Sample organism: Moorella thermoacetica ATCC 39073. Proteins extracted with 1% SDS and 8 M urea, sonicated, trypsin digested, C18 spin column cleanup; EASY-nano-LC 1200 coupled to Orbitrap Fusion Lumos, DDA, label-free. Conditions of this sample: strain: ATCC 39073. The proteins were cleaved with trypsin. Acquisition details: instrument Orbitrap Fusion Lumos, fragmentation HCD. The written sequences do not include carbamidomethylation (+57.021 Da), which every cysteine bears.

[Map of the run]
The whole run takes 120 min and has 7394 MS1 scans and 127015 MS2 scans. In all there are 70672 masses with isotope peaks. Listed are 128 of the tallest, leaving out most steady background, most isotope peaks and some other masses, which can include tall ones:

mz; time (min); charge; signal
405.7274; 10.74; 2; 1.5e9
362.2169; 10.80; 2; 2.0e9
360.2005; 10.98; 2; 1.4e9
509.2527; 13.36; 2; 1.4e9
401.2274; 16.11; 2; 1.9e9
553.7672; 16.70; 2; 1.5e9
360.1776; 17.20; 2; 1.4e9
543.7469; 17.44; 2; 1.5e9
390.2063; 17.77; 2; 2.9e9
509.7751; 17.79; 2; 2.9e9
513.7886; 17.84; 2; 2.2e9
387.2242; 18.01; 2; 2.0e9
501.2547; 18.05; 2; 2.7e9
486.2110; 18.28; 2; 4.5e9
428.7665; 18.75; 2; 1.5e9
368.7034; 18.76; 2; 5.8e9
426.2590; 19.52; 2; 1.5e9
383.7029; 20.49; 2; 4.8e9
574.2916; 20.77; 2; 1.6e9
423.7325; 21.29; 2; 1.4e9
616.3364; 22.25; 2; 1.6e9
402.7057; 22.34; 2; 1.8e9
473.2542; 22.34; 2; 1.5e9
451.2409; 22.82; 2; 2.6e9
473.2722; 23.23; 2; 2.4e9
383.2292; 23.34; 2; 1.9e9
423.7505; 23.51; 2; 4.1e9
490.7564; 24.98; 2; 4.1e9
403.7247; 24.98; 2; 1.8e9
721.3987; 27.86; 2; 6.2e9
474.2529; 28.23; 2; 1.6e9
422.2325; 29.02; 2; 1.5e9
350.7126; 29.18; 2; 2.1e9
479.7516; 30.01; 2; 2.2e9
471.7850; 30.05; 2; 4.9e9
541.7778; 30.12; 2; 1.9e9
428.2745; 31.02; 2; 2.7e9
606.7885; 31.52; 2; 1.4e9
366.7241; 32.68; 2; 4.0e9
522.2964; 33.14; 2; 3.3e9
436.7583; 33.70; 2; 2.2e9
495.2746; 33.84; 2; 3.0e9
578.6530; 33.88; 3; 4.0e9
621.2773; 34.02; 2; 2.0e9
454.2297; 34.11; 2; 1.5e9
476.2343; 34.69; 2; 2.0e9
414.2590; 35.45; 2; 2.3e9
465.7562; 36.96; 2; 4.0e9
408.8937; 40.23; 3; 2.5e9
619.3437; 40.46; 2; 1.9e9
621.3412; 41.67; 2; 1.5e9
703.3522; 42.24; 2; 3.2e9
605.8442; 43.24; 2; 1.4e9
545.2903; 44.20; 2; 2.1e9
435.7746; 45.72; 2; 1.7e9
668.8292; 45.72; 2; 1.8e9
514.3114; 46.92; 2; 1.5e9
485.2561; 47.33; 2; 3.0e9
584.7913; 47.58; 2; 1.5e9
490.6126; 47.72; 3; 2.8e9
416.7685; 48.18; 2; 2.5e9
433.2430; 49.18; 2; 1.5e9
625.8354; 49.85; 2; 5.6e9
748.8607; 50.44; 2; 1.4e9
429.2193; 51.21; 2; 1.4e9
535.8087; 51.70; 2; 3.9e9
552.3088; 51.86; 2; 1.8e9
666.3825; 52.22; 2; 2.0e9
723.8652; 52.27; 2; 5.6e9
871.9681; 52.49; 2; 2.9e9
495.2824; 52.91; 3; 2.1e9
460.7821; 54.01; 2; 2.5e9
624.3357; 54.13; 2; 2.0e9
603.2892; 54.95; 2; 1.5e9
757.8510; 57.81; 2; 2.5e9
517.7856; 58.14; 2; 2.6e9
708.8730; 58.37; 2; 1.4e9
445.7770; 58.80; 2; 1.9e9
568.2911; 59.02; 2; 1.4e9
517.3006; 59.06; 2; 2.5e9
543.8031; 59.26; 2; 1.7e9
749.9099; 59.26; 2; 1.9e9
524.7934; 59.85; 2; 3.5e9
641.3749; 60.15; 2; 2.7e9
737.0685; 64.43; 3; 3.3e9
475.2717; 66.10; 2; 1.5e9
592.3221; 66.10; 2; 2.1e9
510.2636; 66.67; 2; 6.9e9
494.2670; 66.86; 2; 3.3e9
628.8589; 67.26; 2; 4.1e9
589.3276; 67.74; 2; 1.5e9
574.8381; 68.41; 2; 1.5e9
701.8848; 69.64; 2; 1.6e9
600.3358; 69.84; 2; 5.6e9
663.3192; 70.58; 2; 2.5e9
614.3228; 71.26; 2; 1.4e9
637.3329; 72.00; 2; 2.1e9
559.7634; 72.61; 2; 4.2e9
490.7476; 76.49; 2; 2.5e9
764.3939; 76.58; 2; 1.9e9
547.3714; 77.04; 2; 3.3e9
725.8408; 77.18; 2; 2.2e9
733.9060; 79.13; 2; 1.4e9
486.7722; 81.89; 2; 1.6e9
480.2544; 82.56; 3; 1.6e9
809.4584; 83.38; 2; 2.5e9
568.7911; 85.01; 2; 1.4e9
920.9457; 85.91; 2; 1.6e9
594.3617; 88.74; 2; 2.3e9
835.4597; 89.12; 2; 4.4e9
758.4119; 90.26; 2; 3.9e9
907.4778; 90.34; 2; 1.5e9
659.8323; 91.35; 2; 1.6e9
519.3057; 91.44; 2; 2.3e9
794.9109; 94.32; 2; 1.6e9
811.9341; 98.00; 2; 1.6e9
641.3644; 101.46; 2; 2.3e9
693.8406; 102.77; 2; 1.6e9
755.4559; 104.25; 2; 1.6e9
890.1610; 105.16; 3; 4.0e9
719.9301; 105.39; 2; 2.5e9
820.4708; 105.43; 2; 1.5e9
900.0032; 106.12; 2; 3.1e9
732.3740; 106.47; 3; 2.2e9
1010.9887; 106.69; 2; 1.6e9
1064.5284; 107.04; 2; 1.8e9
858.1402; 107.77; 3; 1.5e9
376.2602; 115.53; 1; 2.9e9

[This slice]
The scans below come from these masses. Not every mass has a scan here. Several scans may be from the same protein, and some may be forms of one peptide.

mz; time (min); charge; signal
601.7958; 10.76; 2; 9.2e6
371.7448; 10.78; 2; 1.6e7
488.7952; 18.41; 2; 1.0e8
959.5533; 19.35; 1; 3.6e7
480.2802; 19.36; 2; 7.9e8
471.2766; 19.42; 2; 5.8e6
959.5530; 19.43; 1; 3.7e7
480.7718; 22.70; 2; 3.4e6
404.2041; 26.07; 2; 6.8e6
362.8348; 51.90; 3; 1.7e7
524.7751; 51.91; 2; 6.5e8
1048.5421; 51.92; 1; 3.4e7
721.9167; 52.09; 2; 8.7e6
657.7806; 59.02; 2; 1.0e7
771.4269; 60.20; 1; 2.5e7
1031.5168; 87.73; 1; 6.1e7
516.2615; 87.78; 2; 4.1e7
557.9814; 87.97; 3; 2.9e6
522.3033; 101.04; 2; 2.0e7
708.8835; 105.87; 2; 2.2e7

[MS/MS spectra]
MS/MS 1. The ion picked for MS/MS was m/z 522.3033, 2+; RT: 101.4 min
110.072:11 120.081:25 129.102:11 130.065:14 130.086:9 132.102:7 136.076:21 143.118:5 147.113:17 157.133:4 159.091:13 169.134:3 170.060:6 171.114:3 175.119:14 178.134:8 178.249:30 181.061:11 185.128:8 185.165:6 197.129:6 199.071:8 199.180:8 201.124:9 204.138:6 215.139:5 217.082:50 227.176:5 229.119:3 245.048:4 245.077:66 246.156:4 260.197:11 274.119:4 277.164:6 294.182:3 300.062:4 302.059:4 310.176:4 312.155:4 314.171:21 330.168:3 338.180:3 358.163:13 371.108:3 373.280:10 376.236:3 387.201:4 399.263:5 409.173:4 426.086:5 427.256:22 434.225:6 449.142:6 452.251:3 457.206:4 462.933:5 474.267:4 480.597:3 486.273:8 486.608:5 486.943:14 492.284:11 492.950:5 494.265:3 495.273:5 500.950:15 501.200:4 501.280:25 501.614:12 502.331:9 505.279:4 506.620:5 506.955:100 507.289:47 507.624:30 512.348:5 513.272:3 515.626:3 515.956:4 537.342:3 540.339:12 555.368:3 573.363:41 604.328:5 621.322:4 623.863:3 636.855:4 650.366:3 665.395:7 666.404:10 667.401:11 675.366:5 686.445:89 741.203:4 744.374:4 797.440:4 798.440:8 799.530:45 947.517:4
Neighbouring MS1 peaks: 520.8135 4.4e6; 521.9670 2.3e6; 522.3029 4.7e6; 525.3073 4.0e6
Peak annotations: 147.113 [y1], 260.197 [y2], 373.280 [y3], 573.363 [y5], 686.445 [y6], 799.530 [y7], 245.077 [b2], 358.163 [b3], 129.102 [y1-H2O], 130.086 [y1-NH3], 217.082 [a2], 330.168 [a3], 314.171 [int. LAE], 427.256 [int. EILA]
Call: DEILAELLK, 0.99
Source protein: UPF0297 protein Moth_1643 (Moth_1643, Q2RHZ4)

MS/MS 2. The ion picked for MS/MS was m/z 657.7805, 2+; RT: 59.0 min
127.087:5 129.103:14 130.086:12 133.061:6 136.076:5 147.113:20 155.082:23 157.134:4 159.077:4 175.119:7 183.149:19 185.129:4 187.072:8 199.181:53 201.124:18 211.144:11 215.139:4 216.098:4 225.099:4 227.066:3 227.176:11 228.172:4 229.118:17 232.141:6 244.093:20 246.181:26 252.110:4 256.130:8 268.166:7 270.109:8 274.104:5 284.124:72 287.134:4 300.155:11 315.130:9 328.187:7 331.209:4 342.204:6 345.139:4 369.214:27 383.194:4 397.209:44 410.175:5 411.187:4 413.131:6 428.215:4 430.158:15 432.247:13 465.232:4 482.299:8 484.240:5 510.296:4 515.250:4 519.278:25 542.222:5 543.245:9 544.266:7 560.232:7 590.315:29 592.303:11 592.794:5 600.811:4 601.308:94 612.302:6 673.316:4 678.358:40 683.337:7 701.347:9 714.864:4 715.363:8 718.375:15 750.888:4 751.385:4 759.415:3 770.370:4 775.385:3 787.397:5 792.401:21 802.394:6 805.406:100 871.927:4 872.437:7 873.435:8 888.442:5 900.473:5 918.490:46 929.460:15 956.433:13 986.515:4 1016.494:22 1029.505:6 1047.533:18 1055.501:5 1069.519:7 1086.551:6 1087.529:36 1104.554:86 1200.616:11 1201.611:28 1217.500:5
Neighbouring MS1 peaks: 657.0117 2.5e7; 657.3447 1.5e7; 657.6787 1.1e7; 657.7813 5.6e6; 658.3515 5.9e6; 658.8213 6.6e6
Peak annotations: no assignments
Call: unidentified

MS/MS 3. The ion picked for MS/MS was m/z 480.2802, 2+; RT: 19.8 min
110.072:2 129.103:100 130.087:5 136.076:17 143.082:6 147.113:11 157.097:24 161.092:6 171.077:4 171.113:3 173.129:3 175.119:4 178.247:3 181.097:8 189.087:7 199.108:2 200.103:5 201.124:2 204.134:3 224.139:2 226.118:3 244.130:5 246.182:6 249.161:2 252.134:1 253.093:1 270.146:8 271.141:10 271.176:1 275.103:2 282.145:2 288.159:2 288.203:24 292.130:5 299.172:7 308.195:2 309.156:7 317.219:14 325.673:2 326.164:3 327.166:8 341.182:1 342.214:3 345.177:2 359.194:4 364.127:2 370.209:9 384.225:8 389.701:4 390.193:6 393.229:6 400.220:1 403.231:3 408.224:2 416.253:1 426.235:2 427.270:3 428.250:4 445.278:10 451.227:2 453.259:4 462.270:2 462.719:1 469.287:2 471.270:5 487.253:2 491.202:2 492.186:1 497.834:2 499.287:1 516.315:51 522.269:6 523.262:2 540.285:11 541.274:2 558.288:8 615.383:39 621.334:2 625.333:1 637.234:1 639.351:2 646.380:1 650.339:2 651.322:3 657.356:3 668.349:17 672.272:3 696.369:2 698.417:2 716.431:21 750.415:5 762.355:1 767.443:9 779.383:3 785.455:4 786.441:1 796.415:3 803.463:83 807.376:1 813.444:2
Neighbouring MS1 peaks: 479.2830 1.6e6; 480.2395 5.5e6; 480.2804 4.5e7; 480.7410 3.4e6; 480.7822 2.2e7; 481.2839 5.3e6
Peak annotations: 147.113 [y1], 246.182 [y2], 317.219 [y3], 445.278 [y4], 516.315 [y5], 615.383 [y6], 308.195 [y6++], 716.431 [y7], 803.463 [y8], 157.097 [b2], 244.130 [b3], 345.177 [b4], 813.444 [b9], 130.087 [y1-NH3], 427.270 [y4-H2O], 428.250 [y4-NH3], 499.287 [y5-NH3], 698.417 [y7-H2O], 785.455 [y8-H2O], 786.441 [y8-NH3], 393.229 [y8-H2O++], 226.118 [b3-H2O], 327.166 [b4-H2O], 426.235 [b5-H2O], 625.333 [b7-H2O], 696.369 [b8-H2O], 796.415 [b9-NH3], 129.103 [a2], 161.092 [int. ST-CO], 171.077 [int. ST-H2O], 171.113 [int. VA], 173.129 [int. TV-CO], 189.087 [int. ST], 200.103 [int. AQ], 201.124 [int. TV], 271.141 [int. AQA], 299.172 [int. VAQ], 359.194 [int. STVA], 370.209 [int. VAQA], 400.220 [int. TVAQ]
Call: GVSTVAQAVK, 0.99
Source protein: Chaperonin GroEL 1 (groEL1, Q2RL13)

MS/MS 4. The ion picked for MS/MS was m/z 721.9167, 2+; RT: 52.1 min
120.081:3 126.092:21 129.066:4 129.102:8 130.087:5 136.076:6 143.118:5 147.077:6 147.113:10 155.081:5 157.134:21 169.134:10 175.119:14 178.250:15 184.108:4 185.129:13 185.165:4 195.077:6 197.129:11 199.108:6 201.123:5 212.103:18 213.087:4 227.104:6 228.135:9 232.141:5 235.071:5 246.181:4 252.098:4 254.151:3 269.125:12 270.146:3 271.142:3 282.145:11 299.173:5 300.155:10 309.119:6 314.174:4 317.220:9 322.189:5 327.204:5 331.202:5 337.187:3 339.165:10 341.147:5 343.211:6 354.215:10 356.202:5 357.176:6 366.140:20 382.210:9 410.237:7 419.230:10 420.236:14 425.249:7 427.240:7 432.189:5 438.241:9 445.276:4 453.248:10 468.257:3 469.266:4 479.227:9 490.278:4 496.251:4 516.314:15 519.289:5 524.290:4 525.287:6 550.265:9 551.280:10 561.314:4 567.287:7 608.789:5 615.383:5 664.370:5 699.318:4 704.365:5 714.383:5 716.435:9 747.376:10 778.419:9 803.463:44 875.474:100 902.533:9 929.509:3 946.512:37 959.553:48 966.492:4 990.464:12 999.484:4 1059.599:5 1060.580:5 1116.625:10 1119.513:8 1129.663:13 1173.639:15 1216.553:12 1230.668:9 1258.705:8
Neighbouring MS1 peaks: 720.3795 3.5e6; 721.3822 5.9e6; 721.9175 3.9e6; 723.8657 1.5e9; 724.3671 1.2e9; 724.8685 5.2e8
Against scan 3, this peptide measures about 483.27 Da heavier. Recurring here: scan 3's y1, y2, y3, y4, y5, y6, y7 and y8.
Peak annotations: 147.113 [y1], 246.181 [y2], 317.220 [y3], 445.276 [y4], 516.314 [y5], 615.383 [y6], 716.435 [y7], 803.463 [y8], 902.533 [y9], 959.553 [y10], 1129.663 [y11], 1258.705 [y12], 185.129 [b2], 314.174 [b3], 129.102 [y1-H2O], 130.087 [y1-NH3], 157.134 [a2], 271.142 [int. AQA], 299.173 [int. VAQ], 327.204 [int. K(+42.01)GV], 339.165 [int. EK(+42.01)G-H2O], 357.176 [int. EK(+42.01)G], 126.092 [Imm-K(ac)-NH3], 143.118 [Imm-K(ac)]
Call: ALEK(+42.01)GVSTVAQAVK, 0.90
Source protein: Chaperonin GroEL 1 (groEL1, Q2RL13)

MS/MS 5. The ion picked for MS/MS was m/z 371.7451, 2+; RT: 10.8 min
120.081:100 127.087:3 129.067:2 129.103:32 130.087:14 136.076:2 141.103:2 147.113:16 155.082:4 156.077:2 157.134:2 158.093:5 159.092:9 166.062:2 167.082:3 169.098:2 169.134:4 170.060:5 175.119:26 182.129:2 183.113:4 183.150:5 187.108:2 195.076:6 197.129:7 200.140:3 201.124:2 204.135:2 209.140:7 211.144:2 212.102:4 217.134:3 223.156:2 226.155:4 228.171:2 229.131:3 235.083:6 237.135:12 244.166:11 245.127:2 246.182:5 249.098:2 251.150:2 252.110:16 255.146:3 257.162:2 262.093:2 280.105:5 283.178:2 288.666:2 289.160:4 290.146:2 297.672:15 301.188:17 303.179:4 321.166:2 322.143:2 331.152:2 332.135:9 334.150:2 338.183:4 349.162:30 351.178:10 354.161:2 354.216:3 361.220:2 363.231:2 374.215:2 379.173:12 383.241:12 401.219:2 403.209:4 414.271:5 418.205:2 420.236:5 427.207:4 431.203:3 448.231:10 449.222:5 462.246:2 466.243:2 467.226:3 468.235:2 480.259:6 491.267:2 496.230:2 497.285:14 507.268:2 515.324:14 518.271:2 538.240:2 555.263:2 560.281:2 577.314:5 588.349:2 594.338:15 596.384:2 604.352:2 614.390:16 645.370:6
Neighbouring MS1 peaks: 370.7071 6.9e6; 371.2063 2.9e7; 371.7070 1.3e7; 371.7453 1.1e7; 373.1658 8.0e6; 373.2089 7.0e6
Peak annotations: 147.113 [y1], 244.166 [y2], 301.188 [y3], 414.271 [y4], 515.324 [y5], 614.390 [y6], 228.171 [b2], 129.103 [y1-H2O], 130.087 [y1-NH3], 226.155 [y2-H2O], 283.178 [y3-H2O], 211.144 [b2-NH3], 363.231 [p-NH3++]
Call: KVTLGPK, 0.99
Source protein: Chaperonin GroEL 1 (groEL1, Q2RL13)

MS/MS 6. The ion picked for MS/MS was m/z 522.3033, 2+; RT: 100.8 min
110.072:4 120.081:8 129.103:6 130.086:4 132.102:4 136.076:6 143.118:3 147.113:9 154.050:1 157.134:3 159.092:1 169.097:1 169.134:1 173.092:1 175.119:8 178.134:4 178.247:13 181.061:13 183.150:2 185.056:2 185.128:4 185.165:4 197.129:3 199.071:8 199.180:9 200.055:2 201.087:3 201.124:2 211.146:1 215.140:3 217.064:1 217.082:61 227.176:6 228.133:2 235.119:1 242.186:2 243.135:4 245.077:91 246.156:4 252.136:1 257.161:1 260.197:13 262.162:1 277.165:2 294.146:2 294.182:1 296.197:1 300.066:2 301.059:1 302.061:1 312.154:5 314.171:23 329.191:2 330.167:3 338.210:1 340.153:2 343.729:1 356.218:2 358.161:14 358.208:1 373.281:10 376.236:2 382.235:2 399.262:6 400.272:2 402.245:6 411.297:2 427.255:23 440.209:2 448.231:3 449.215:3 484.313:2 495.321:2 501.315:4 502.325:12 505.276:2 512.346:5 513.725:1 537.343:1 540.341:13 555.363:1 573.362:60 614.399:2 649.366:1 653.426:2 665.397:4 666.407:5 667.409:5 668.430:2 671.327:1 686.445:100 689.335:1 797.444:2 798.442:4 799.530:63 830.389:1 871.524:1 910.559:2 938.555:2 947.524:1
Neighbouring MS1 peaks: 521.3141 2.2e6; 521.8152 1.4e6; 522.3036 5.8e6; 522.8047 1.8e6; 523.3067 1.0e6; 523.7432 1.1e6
Same precursor as scan 1. Recurring here: scan 1's b2, b3, y1, y2, y3, y5, y6 and y7.
Peak annotations: 147.113 [y1], 260.197 [y2], 373.281 [y3], 502.325 [y4], 573.362 [y5], 686.445 [y6], 343.729 [y6++], 799.530 [y7], 400.272 [y7++], 245.077 [b2], 358.161 [b3], 671.327 [b6], 129.103 [y1-H2O], 130.086 [y1-NH3], 242.186 [y2-H2O], 484.313 [y4-H2O], 668.430 [y6-H2O], 910.559 [y8-H2O], 340.153 [b3-H2O], 217.082 [a2], 330.167 [a3], 157.134 [int. LA-CO], 173.092 [int. AE-CO], 185.128 [int. LA], 199.180 [int. IL-CO], 201.087 [int. AE], 215.140 [int. EI-CO], 227.176 [int. IL], 243.135 [int. EI], 314.171 [int. LAE], 338.210 [int. EIL-H2O], 356.218 [int. EIL], 427.255 [int. EILA]
Call: DEILAELLK, 0.99
Source protein: UPF0297 protein Moth_1643 (Moth_1643, Q2RHZ4)

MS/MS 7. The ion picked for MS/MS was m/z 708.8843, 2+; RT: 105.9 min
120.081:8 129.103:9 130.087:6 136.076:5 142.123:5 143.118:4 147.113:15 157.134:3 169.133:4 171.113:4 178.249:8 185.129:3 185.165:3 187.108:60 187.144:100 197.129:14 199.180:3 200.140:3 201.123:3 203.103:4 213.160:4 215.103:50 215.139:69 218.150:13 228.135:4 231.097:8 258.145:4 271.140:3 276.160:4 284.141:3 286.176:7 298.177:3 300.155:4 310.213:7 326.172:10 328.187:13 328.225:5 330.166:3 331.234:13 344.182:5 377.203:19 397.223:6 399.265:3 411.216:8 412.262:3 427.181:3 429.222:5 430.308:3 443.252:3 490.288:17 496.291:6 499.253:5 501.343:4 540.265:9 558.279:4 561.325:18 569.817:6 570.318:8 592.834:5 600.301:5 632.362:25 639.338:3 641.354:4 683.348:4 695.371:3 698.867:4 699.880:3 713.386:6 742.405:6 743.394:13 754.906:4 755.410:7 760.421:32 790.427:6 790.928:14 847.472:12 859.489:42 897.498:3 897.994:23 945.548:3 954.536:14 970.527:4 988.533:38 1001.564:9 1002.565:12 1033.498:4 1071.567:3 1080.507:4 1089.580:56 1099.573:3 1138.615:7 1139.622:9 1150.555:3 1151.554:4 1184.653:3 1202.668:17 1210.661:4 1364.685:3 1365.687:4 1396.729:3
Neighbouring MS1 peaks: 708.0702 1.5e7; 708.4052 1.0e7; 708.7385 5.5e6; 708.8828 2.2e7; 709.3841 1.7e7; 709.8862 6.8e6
Peak annotations: 147.113 [y1], 377.203 [y3], 490.288 [y4], 561.325 [y5], 632.362 [y6], 760.421 [y7], 859.489 [y8], 988.533 [y9], 1089.580 [y10], 1202.668 [y11], 215.103 [b2], 328.187 [b3], 558.279 [b5], 129.103 [y1-H2O], 130.087 [y1-NH3], 258.145 [y2-H2O], 742.405 [y7-H2O], 743.394 [y7-NH3], 970.527 [y9-H2O], 1071.567 [y10-H2O], 1184.653 [y11-H2O], 592.834 [y11-H2O++], 540.265 [b5-H2O], 639.338 [b6-H2O], 187.108 [a2], 699.880 [p-H2O++], 157.134 [int. AL-CO], 185.129 [int. AL], 185.165 [int. VL-CO], 200.140 [int. VQ-CO], 203.103 [int. TE-CO], 213.160 [int. VL], 228.135 [int. VQ], 231.097 [int. TE], 271.140 [int. QAA], 286.176 [int. ALT], 326.172 [int. LTE-H2O], 330.166 [int. TEV], 344.182 [int. LTE], 443.252 [int. VLTE]
Call: DVLTEVQAALTEK, 0.99
Source protein: UPF0297 protein Moth_1643 (Moth_1643, Q2RHZ4)
Probably mixed in: TLITLALDAAHGASEGVAVLAK (3+), giving 215.139 [b2], 218.150 [y2], 328.225 [b3], 331.234 [y3], 501.343 [y5], 1001.564 [y11]

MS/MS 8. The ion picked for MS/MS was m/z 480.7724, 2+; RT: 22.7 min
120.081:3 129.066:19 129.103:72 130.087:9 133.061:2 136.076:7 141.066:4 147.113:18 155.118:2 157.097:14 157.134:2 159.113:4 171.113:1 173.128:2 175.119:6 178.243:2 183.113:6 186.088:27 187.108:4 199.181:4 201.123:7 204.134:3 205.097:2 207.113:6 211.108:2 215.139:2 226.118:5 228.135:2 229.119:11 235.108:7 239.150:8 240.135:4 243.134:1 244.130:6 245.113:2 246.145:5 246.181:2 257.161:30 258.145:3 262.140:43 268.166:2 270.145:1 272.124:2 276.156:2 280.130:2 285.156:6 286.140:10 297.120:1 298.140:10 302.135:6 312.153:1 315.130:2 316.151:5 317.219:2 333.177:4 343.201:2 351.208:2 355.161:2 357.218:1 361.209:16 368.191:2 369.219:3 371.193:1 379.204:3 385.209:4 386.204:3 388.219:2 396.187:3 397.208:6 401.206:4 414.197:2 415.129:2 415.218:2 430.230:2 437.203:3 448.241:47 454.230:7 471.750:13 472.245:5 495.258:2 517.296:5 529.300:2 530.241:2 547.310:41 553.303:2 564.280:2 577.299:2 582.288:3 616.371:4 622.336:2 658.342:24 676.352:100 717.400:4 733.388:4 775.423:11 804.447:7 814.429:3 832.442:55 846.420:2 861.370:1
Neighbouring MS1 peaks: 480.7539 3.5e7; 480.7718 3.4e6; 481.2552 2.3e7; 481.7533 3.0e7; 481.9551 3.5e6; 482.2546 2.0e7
Relative to scan 3, the neutral mass is about 0.98 Da heavier. The peaks in common include that scan's b2, b3, y1, y2 and y3. Moved by the same mass: scan 3's b9 to 814.429, y5 to 517.296, y6 to 616.371, y8 to 804.447.
Peak annotations: 147.113 [y1], 246.181 [y2], 317.219 [y3], 517.296 [y5], 616.371 [y6], 804.447 [y8], 157.097 [b2], 244.130 [b3], 814.429 [b9], 130.087 [y1-NH3], 226.118 [b3-H2O], 129.103 [a2]
Call: GVSTVAQ(+0.98)AVK, 0.80
Source protein: Chaperonin GroEL 1 (groEL1, Q2RL13), if the peptide is right

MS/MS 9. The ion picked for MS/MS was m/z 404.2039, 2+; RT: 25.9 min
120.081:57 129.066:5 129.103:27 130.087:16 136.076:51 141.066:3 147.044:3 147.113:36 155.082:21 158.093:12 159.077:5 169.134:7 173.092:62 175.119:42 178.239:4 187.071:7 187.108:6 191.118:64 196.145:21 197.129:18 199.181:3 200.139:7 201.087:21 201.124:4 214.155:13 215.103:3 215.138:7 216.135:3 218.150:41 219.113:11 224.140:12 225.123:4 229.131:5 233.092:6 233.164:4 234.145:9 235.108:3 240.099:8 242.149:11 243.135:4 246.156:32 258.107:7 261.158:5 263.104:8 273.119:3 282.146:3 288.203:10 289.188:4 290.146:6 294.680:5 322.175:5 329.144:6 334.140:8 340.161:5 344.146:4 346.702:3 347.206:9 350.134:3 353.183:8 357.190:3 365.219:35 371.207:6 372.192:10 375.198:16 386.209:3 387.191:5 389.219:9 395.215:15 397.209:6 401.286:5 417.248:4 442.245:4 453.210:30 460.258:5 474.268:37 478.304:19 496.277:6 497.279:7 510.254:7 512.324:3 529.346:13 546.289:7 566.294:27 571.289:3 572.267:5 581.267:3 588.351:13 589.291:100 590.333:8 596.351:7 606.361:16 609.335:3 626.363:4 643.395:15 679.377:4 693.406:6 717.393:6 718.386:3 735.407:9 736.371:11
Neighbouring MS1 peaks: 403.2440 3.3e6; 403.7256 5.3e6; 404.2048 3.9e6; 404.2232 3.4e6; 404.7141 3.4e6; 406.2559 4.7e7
Peak annotations: 175.119 [y1], 246.156 [y2], 375.198 [y3], 474.268 [y4], 589.291 [y5], 736.371 [y6], 219.113 [b2], 334.140 [b3], 158.093 [y1-NH3], 229.131 [y2-NH3], 357.190 [y3-H2O], 571.289 [y5-H2O], 572.267 [y5-NH3], 191.118 [a2], 344.146 [int. DVE], 120.081 [Imm-F]
Call: AFDVEAR, 0.99
Source protein: Chaperonin GroEL 1 (groEL1, Q2RL13)

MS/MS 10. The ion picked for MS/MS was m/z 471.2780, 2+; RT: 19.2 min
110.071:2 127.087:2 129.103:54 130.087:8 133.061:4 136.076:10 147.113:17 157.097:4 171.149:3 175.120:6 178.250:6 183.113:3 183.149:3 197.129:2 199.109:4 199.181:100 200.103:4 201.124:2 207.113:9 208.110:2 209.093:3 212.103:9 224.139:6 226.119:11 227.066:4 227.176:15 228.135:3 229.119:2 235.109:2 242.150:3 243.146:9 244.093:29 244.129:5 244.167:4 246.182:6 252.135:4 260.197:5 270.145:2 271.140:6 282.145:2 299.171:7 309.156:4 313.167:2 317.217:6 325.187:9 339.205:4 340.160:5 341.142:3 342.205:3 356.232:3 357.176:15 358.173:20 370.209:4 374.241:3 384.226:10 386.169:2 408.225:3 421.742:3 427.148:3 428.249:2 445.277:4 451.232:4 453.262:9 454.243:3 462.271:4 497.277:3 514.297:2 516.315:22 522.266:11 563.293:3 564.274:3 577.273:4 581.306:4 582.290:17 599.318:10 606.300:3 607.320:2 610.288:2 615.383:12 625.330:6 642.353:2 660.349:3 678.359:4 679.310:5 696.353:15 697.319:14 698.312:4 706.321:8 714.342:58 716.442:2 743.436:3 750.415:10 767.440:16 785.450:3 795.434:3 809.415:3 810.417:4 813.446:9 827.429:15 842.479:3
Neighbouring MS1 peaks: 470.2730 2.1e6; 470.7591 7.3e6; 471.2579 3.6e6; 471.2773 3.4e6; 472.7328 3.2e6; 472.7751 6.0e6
Relative to scan 3, this peptide measures about 18.00 Da lighter. Recurring here: scan 3's b2, y1, y2, y3, y4, y5 and y6. Shifted by that mass: that scan's b3 to 226.119, b9 to 795.434, y8 to 785.450.
Peak annotations: 147.113 [y1], 246.182 [y2], 317.217 [y3], 445.277 [y4], 516.315 [y5], 615.383 [y6], 785.450 [y8], 157.097 [b2], 226.119 [b3], 497.277 [b6], 625.330 [b7], 795.434 [b9], 130.087 [y1-NH3], 428.249 [y4-NH3], 767.440 [y8-H2O], 384.226 [y8-H2O++], 208.110 [b3-H2O], 309.156 [b4-H2O], 408.225 [b5-H2O], 607.320 [b7-H2O], 678.359 [b8-H2O], 129.103 [a2], 462.271 [p-H2O++], 252.135 [int. VS(-18.01)T-H2O], 270.145 [int. VS(-18.01)T], 271.140 [int. AQA], 299.171 [int. VAQ], 370.209 [int. VAQA]
Call: GVS(-18.01)TVAQAVK, 0.50; GVST(-18.01)VAQAVK, 0.40
The fragments leave the site open.
Source protein: Chaperonin GroEL 1 (groEL1, Q2RL13)

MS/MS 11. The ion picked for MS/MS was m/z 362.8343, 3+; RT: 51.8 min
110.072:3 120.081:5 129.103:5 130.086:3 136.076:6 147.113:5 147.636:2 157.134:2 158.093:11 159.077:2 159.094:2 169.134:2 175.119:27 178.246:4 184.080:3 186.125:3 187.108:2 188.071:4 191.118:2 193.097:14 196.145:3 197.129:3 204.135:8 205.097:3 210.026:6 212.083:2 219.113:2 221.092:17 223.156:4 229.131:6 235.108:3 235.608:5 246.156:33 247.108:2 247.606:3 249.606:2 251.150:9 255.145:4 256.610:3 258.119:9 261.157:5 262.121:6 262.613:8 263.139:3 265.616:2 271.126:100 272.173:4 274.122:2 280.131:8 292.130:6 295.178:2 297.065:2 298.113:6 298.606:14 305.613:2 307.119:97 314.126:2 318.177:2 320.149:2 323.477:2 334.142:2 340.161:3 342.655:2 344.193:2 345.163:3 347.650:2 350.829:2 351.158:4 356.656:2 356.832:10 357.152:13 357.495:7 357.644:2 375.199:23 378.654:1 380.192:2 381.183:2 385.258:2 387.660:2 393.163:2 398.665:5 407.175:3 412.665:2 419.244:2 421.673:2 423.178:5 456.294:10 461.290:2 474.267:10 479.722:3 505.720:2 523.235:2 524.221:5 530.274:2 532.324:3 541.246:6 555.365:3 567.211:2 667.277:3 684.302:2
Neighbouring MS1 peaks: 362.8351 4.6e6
Against scan 9, the neutral mass is about 279.09 Da heavier. Shared peaks include that scan's y1, y2, y3 and y4.
Peak annotations: 175.119 [y1], 246.156 [y2], 375.199 [y3], 474.267 [y4], 314.126 [y5++], 387.660 [y6++], 423.178 [y7++], 479.722 [y8++], 320.149 [y8+++], 158.093 [y1-NH3], 229.131 [y2-NH3], 305.613 [y5-NH3++], 378.654 [y6-H2O++], 295.178 [b3-H2O], 356.832 [p-H2O+++], 120.081 [Imm-F], 159.094 [y1-NH3 M+1]
Call: QLAFDVEAR and a calcium ion in place of two protons (+37.947 Da), position not fixed by the fragments, 0.90
Source protein: Chaperonin GroEL 1 (groEL1, Q2RL13)

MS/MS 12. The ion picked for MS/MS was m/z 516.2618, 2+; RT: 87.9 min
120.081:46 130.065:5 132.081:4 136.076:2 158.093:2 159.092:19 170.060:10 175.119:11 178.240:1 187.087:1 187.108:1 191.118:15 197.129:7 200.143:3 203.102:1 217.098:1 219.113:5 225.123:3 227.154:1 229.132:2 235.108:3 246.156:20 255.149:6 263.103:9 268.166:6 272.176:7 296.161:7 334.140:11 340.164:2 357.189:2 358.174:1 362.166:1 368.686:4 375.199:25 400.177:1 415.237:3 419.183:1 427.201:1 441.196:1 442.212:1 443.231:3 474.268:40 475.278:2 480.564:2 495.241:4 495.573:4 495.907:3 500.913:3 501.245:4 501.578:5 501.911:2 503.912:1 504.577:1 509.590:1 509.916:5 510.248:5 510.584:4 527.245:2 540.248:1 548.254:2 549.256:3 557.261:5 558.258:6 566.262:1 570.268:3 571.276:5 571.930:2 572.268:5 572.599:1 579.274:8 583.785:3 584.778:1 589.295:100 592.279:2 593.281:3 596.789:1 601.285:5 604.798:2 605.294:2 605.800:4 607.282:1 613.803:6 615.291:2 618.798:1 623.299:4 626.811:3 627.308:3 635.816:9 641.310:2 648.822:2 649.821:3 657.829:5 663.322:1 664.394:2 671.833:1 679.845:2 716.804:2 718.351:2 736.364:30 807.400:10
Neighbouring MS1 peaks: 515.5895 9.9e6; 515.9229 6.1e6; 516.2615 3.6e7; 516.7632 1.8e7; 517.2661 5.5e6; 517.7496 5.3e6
Relative to scan 11, this peptide measures about 54.97 Da lighter. Recurring here: scan 11's y1, y2, y3 and y4.
Peak annotations: 175.119 [y1], 246.156 [y2], 375.199 [y3], 474.268 [y4], 589.295 [y5], 736.364 [y6], 368.686 [y6++], 807.400 [y7], 225.123 [b2], 296.161 [b3], 443.231 [b4], 558.258 [b5], 158.093 [y1-NH3], 229.132 [y2-NH3], 357.189 [y3-H2O], 358.174 [y3-NH3], 572.268 [y5-NH3], 718.351 [y6-H2O], 540.248 [b5-H2O], 197.129 [a2], 268.166 [a3], 415.237 [a4], 191.118 [int. AF-CO], 219.113 [int. AF], 235.108 [int. FD-CO], 263.103 [int. FD], 334.140 [int. AFD], 120.081 [Imm-F]
Call: (-17.03)-QLAFDVEAR, 0.99
Source protein: Chaperonin GroEL 1 (groEL1, Q2RL13)

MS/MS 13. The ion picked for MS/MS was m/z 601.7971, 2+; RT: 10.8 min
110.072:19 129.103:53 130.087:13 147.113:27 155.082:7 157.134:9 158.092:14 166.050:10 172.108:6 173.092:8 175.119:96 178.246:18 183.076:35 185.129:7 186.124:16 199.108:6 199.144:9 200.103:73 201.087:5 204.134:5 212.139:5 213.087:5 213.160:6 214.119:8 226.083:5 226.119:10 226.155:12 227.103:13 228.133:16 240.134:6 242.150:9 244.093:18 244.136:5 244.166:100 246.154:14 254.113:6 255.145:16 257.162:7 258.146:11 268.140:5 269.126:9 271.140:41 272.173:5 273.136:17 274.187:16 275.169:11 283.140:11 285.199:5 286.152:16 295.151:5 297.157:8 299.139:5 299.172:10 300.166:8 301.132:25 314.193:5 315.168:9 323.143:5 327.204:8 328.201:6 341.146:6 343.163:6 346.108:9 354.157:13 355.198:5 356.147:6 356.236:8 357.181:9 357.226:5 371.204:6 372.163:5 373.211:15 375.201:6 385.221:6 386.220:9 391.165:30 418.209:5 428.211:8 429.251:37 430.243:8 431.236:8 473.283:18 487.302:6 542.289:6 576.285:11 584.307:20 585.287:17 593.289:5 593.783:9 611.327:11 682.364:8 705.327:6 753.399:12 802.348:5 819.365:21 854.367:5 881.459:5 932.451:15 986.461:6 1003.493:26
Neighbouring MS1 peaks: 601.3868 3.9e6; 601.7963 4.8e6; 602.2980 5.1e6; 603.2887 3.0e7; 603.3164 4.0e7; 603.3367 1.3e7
Peak annotations: no assignments
Call: none found

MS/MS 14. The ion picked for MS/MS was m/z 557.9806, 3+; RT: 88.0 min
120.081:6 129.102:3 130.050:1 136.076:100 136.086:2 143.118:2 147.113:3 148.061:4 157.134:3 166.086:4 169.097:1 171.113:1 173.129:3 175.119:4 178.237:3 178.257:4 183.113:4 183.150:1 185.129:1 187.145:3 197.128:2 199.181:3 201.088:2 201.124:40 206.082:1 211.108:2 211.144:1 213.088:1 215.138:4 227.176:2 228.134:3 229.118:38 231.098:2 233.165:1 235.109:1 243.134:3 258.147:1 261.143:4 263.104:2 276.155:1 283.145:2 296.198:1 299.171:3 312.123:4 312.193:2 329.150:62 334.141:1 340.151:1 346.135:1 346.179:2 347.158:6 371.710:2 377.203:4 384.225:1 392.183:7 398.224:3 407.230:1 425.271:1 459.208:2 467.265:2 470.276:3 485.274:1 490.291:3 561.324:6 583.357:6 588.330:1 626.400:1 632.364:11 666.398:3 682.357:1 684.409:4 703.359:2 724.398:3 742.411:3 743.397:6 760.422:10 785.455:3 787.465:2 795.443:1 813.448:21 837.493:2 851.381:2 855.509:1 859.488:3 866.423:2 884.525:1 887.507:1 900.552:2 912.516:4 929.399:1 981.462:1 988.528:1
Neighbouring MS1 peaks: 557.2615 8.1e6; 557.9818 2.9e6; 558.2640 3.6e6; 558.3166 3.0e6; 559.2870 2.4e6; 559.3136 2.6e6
Compared with scan 7, the neutral mass is about 255.17 Da heavier. The peaks in common include that scan's y1, y3, y4, y5, y6, y7, y8 and y9. Shifted by that mass: that scan's b2 to 470.276 (b4 here), b3 to 583.357 (b5 here), b5 to 813.448 (b7 here).
Peak annotations: 147.113 [y1], 276.155 [y2], 377.203 [y3], 490.291 [y4], 561.324 [y5], 632.364 [y6], 760.422 [y7], 859.488 [y8], 988.528 [y9], 470.276 [b4], 583.357 [b5], 684.409 [b6], 813.448 [b7], 407.230 [b7++], 912.516 [b8], 129.102 [y1-H2O], 258.147 [y2-H2O], 742.411 [y7-H2O], 743.397 [y7-NH3], 371.710 [y7-H2O++], 120.081 [b2-NH3++], 666.398 [b6-H2O], 795.443 [b7-H2O], 398.224 [b7-H2O++], 785.455 [a7], 884.525 [a8], 299.171 [int. VQA], 384.225 [int. QAAL]
Call: VRDVLTEVQAALTEK, 0.99
Source protein: UPF0297 protein Moth_1643 (Moth_1643, Q2RHZ4)

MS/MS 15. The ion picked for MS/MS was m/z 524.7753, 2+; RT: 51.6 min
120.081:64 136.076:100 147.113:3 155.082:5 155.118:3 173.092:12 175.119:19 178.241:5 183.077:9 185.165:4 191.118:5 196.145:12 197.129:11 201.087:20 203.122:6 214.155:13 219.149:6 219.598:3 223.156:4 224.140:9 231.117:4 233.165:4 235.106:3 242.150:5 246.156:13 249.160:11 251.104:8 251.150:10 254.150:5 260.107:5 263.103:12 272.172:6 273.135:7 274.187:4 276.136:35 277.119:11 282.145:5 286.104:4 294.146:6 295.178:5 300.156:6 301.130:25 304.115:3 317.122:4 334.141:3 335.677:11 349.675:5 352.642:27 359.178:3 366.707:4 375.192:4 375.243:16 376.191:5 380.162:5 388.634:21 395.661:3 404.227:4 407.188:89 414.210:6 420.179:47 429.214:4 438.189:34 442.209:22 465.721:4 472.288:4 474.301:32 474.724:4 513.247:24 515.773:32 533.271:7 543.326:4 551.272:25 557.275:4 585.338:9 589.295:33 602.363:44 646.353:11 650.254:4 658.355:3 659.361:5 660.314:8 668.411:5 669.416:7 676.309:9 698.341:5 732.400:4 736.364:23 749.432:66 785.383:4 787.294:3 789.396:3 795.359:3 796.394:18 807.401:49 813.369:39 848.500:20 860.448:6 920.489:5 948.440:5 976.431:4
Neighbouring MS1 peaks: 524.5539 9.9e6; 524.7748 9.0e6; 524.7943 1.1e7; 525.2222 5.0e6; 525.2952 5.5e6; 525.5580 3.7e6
Against scan 12, the neutral mass is about 17.03 Da heavier. Recurring here: that scan's y1, y2, y5, y6 and y7. Moved by the same mass: scan 12's b2 to 242.150.
Peak annotations: 175.119 [y1], 246.156 [y2], 589.295 [y5], 736.364 [y6], 807.401 [y7], 920.489 [y8], 242.150 [b2], 789.396 [y7-H2O], 224.140 [b2-H2O], 295.178 [b3-H2O], 557.275 [b5-H2O], 785.383 [b7-H2O], 214.155 [a2], 515.773 [p-H2O++], 334.141 [int. AFD], 120.081 [Imm-F]
Call: QLAFDVEAR, 0.99
Source protein: Chaperonin GroEL 1 (groEL1, Q2RL13)
Probably mixed in: EAVFQVTVR (2+), giving 201.087 [b2], 274.187 [y2], 300.156 [b3], 474.301 [y4], 602.363 [y5], 749.432 [y6], 848.500 [y7]

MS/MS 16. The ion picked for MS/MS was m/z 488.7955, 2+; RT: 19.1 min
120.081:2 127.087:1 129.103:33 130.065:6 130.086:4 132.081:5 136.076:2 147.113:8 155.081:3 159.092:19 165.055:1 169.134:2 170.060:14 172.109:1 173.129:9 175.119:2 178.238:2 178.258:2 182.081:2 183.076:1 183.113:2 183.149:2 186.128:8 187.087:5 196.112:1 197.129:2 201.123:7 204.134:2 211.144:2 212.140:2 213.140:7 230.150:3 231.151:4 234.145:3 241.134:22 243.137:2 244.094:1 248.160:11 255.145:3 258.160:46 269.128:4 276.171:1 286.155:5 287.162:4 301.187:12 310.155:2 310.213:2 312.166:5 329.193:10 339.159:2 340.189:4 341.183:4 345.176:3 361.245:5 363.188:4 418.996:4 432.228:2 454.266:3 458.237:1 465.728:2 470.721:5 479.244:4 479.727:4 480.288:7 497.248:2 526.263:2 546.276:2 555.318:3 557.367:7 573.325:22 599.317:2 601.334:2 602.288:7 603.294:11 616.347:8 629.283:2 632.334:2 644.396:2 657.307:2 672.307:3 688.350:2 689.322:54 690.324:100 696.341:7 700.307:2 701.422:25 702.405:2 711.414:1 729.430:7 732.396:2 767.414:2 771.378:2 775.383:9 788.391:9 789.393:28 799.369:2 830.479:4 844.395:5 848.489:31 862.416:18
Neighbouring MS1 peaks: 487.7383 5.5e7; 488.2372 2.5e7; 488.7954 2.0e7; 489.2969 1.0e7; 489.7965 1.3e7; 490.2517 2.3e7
Peak annotations: 147.113 [y1], 248.160 [y2], 361.245 [y3], 557.367 [y5], 644.396 [y6], 701.422 [y7], 848.489 [y8], 276.171 [b2], 616.347 [b6], 729.430 [b7], 830.479 [b8], 129.103 [y1-H2O], 130.086 [y1-NH3], 230.150 [y2-H2O], 258.160 [b2-H2O], 599.317 [b6-NH3], 711.414 [b7-H2O], 310.213 [int. PVI], 341.183 [int. GSPV], 120.081 [Imm-F]
Call: KFGSPVITK, 0.99
Source protein: Chaperonin GroEL 1 (groEL1, Q2RL13)
Probably mixed in: WVSGSEGPR (2+), giving 175.119 [y1], 286.155 [b2], 329.193 [y3], 458.237 [y4], 602.288 [y6], 689.322 [y7], 788.391 [y8]

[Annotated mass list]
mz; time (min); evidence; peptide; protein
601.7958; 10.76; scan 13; unassigned; -
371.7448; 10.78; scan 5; KVTLGPK; groEL1
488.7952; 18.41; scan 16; KFGSPVITK; groEL1
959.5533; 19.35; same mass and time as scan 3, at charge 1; GVSTVAQAVK; groEL1
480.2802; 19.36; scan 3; GVSTVAQAVK; groEL1
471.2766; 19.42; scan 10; GVS(-18.01)TVAQAVK (site uncertain); groEL1
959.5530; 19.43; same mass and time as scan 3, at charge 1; GVSTVAQAVK; groEL1
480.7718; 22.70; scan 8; GVSTVAQ(+0.98)AVK (uncertain); groEL1, if the peptide is right
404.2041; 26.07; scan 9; AFDVEAR; groEL1
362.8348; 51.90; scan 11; QLAFDVEAR + a calcium ion in place of two protons (+37.947 Da) (site open); groEL1
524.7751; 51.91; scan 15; QLAFDVEAR; groEL1
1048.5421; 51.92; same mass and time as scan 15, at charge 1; QLAFDVEAR; groEL1
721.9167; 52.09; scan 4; ALEK(+42.01)GVSTVAQAVK; groEL1
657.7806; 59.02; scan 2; unassigned; -
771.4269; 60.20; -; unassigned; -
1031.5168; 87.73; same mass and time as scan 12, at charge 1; (-17.03)-QLAFDVEAR; groEL1
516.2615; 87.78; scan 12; (-17.03)-QLAFDVEAR; groEL1
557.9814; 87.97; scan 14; VRDVLTEVQAALTEK; Moth_1643
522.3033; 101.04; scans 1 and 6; DEILAELLK; Moth_1643
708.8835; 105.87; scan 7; DVLTEVQAALTEK; Moth_1643

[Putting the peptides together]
- Scans 1, 6, 7 and 14: 3 peptides of UPF0297 protein Moth_1643 (Moth_1643, Q2RHZ4). These scans cover residues 21-35 and 71-79 of its 83 residues.
- Scans 3, 4, 5, 9, 10, 11, 12, 15 and 16: 6 peptides of Chaperonin GroEL 1 (groEL1, Q2RL13). These scans cover residues 5-13, 15-34 and 43-51 of its 539 residues. Scan 8 may belong here too.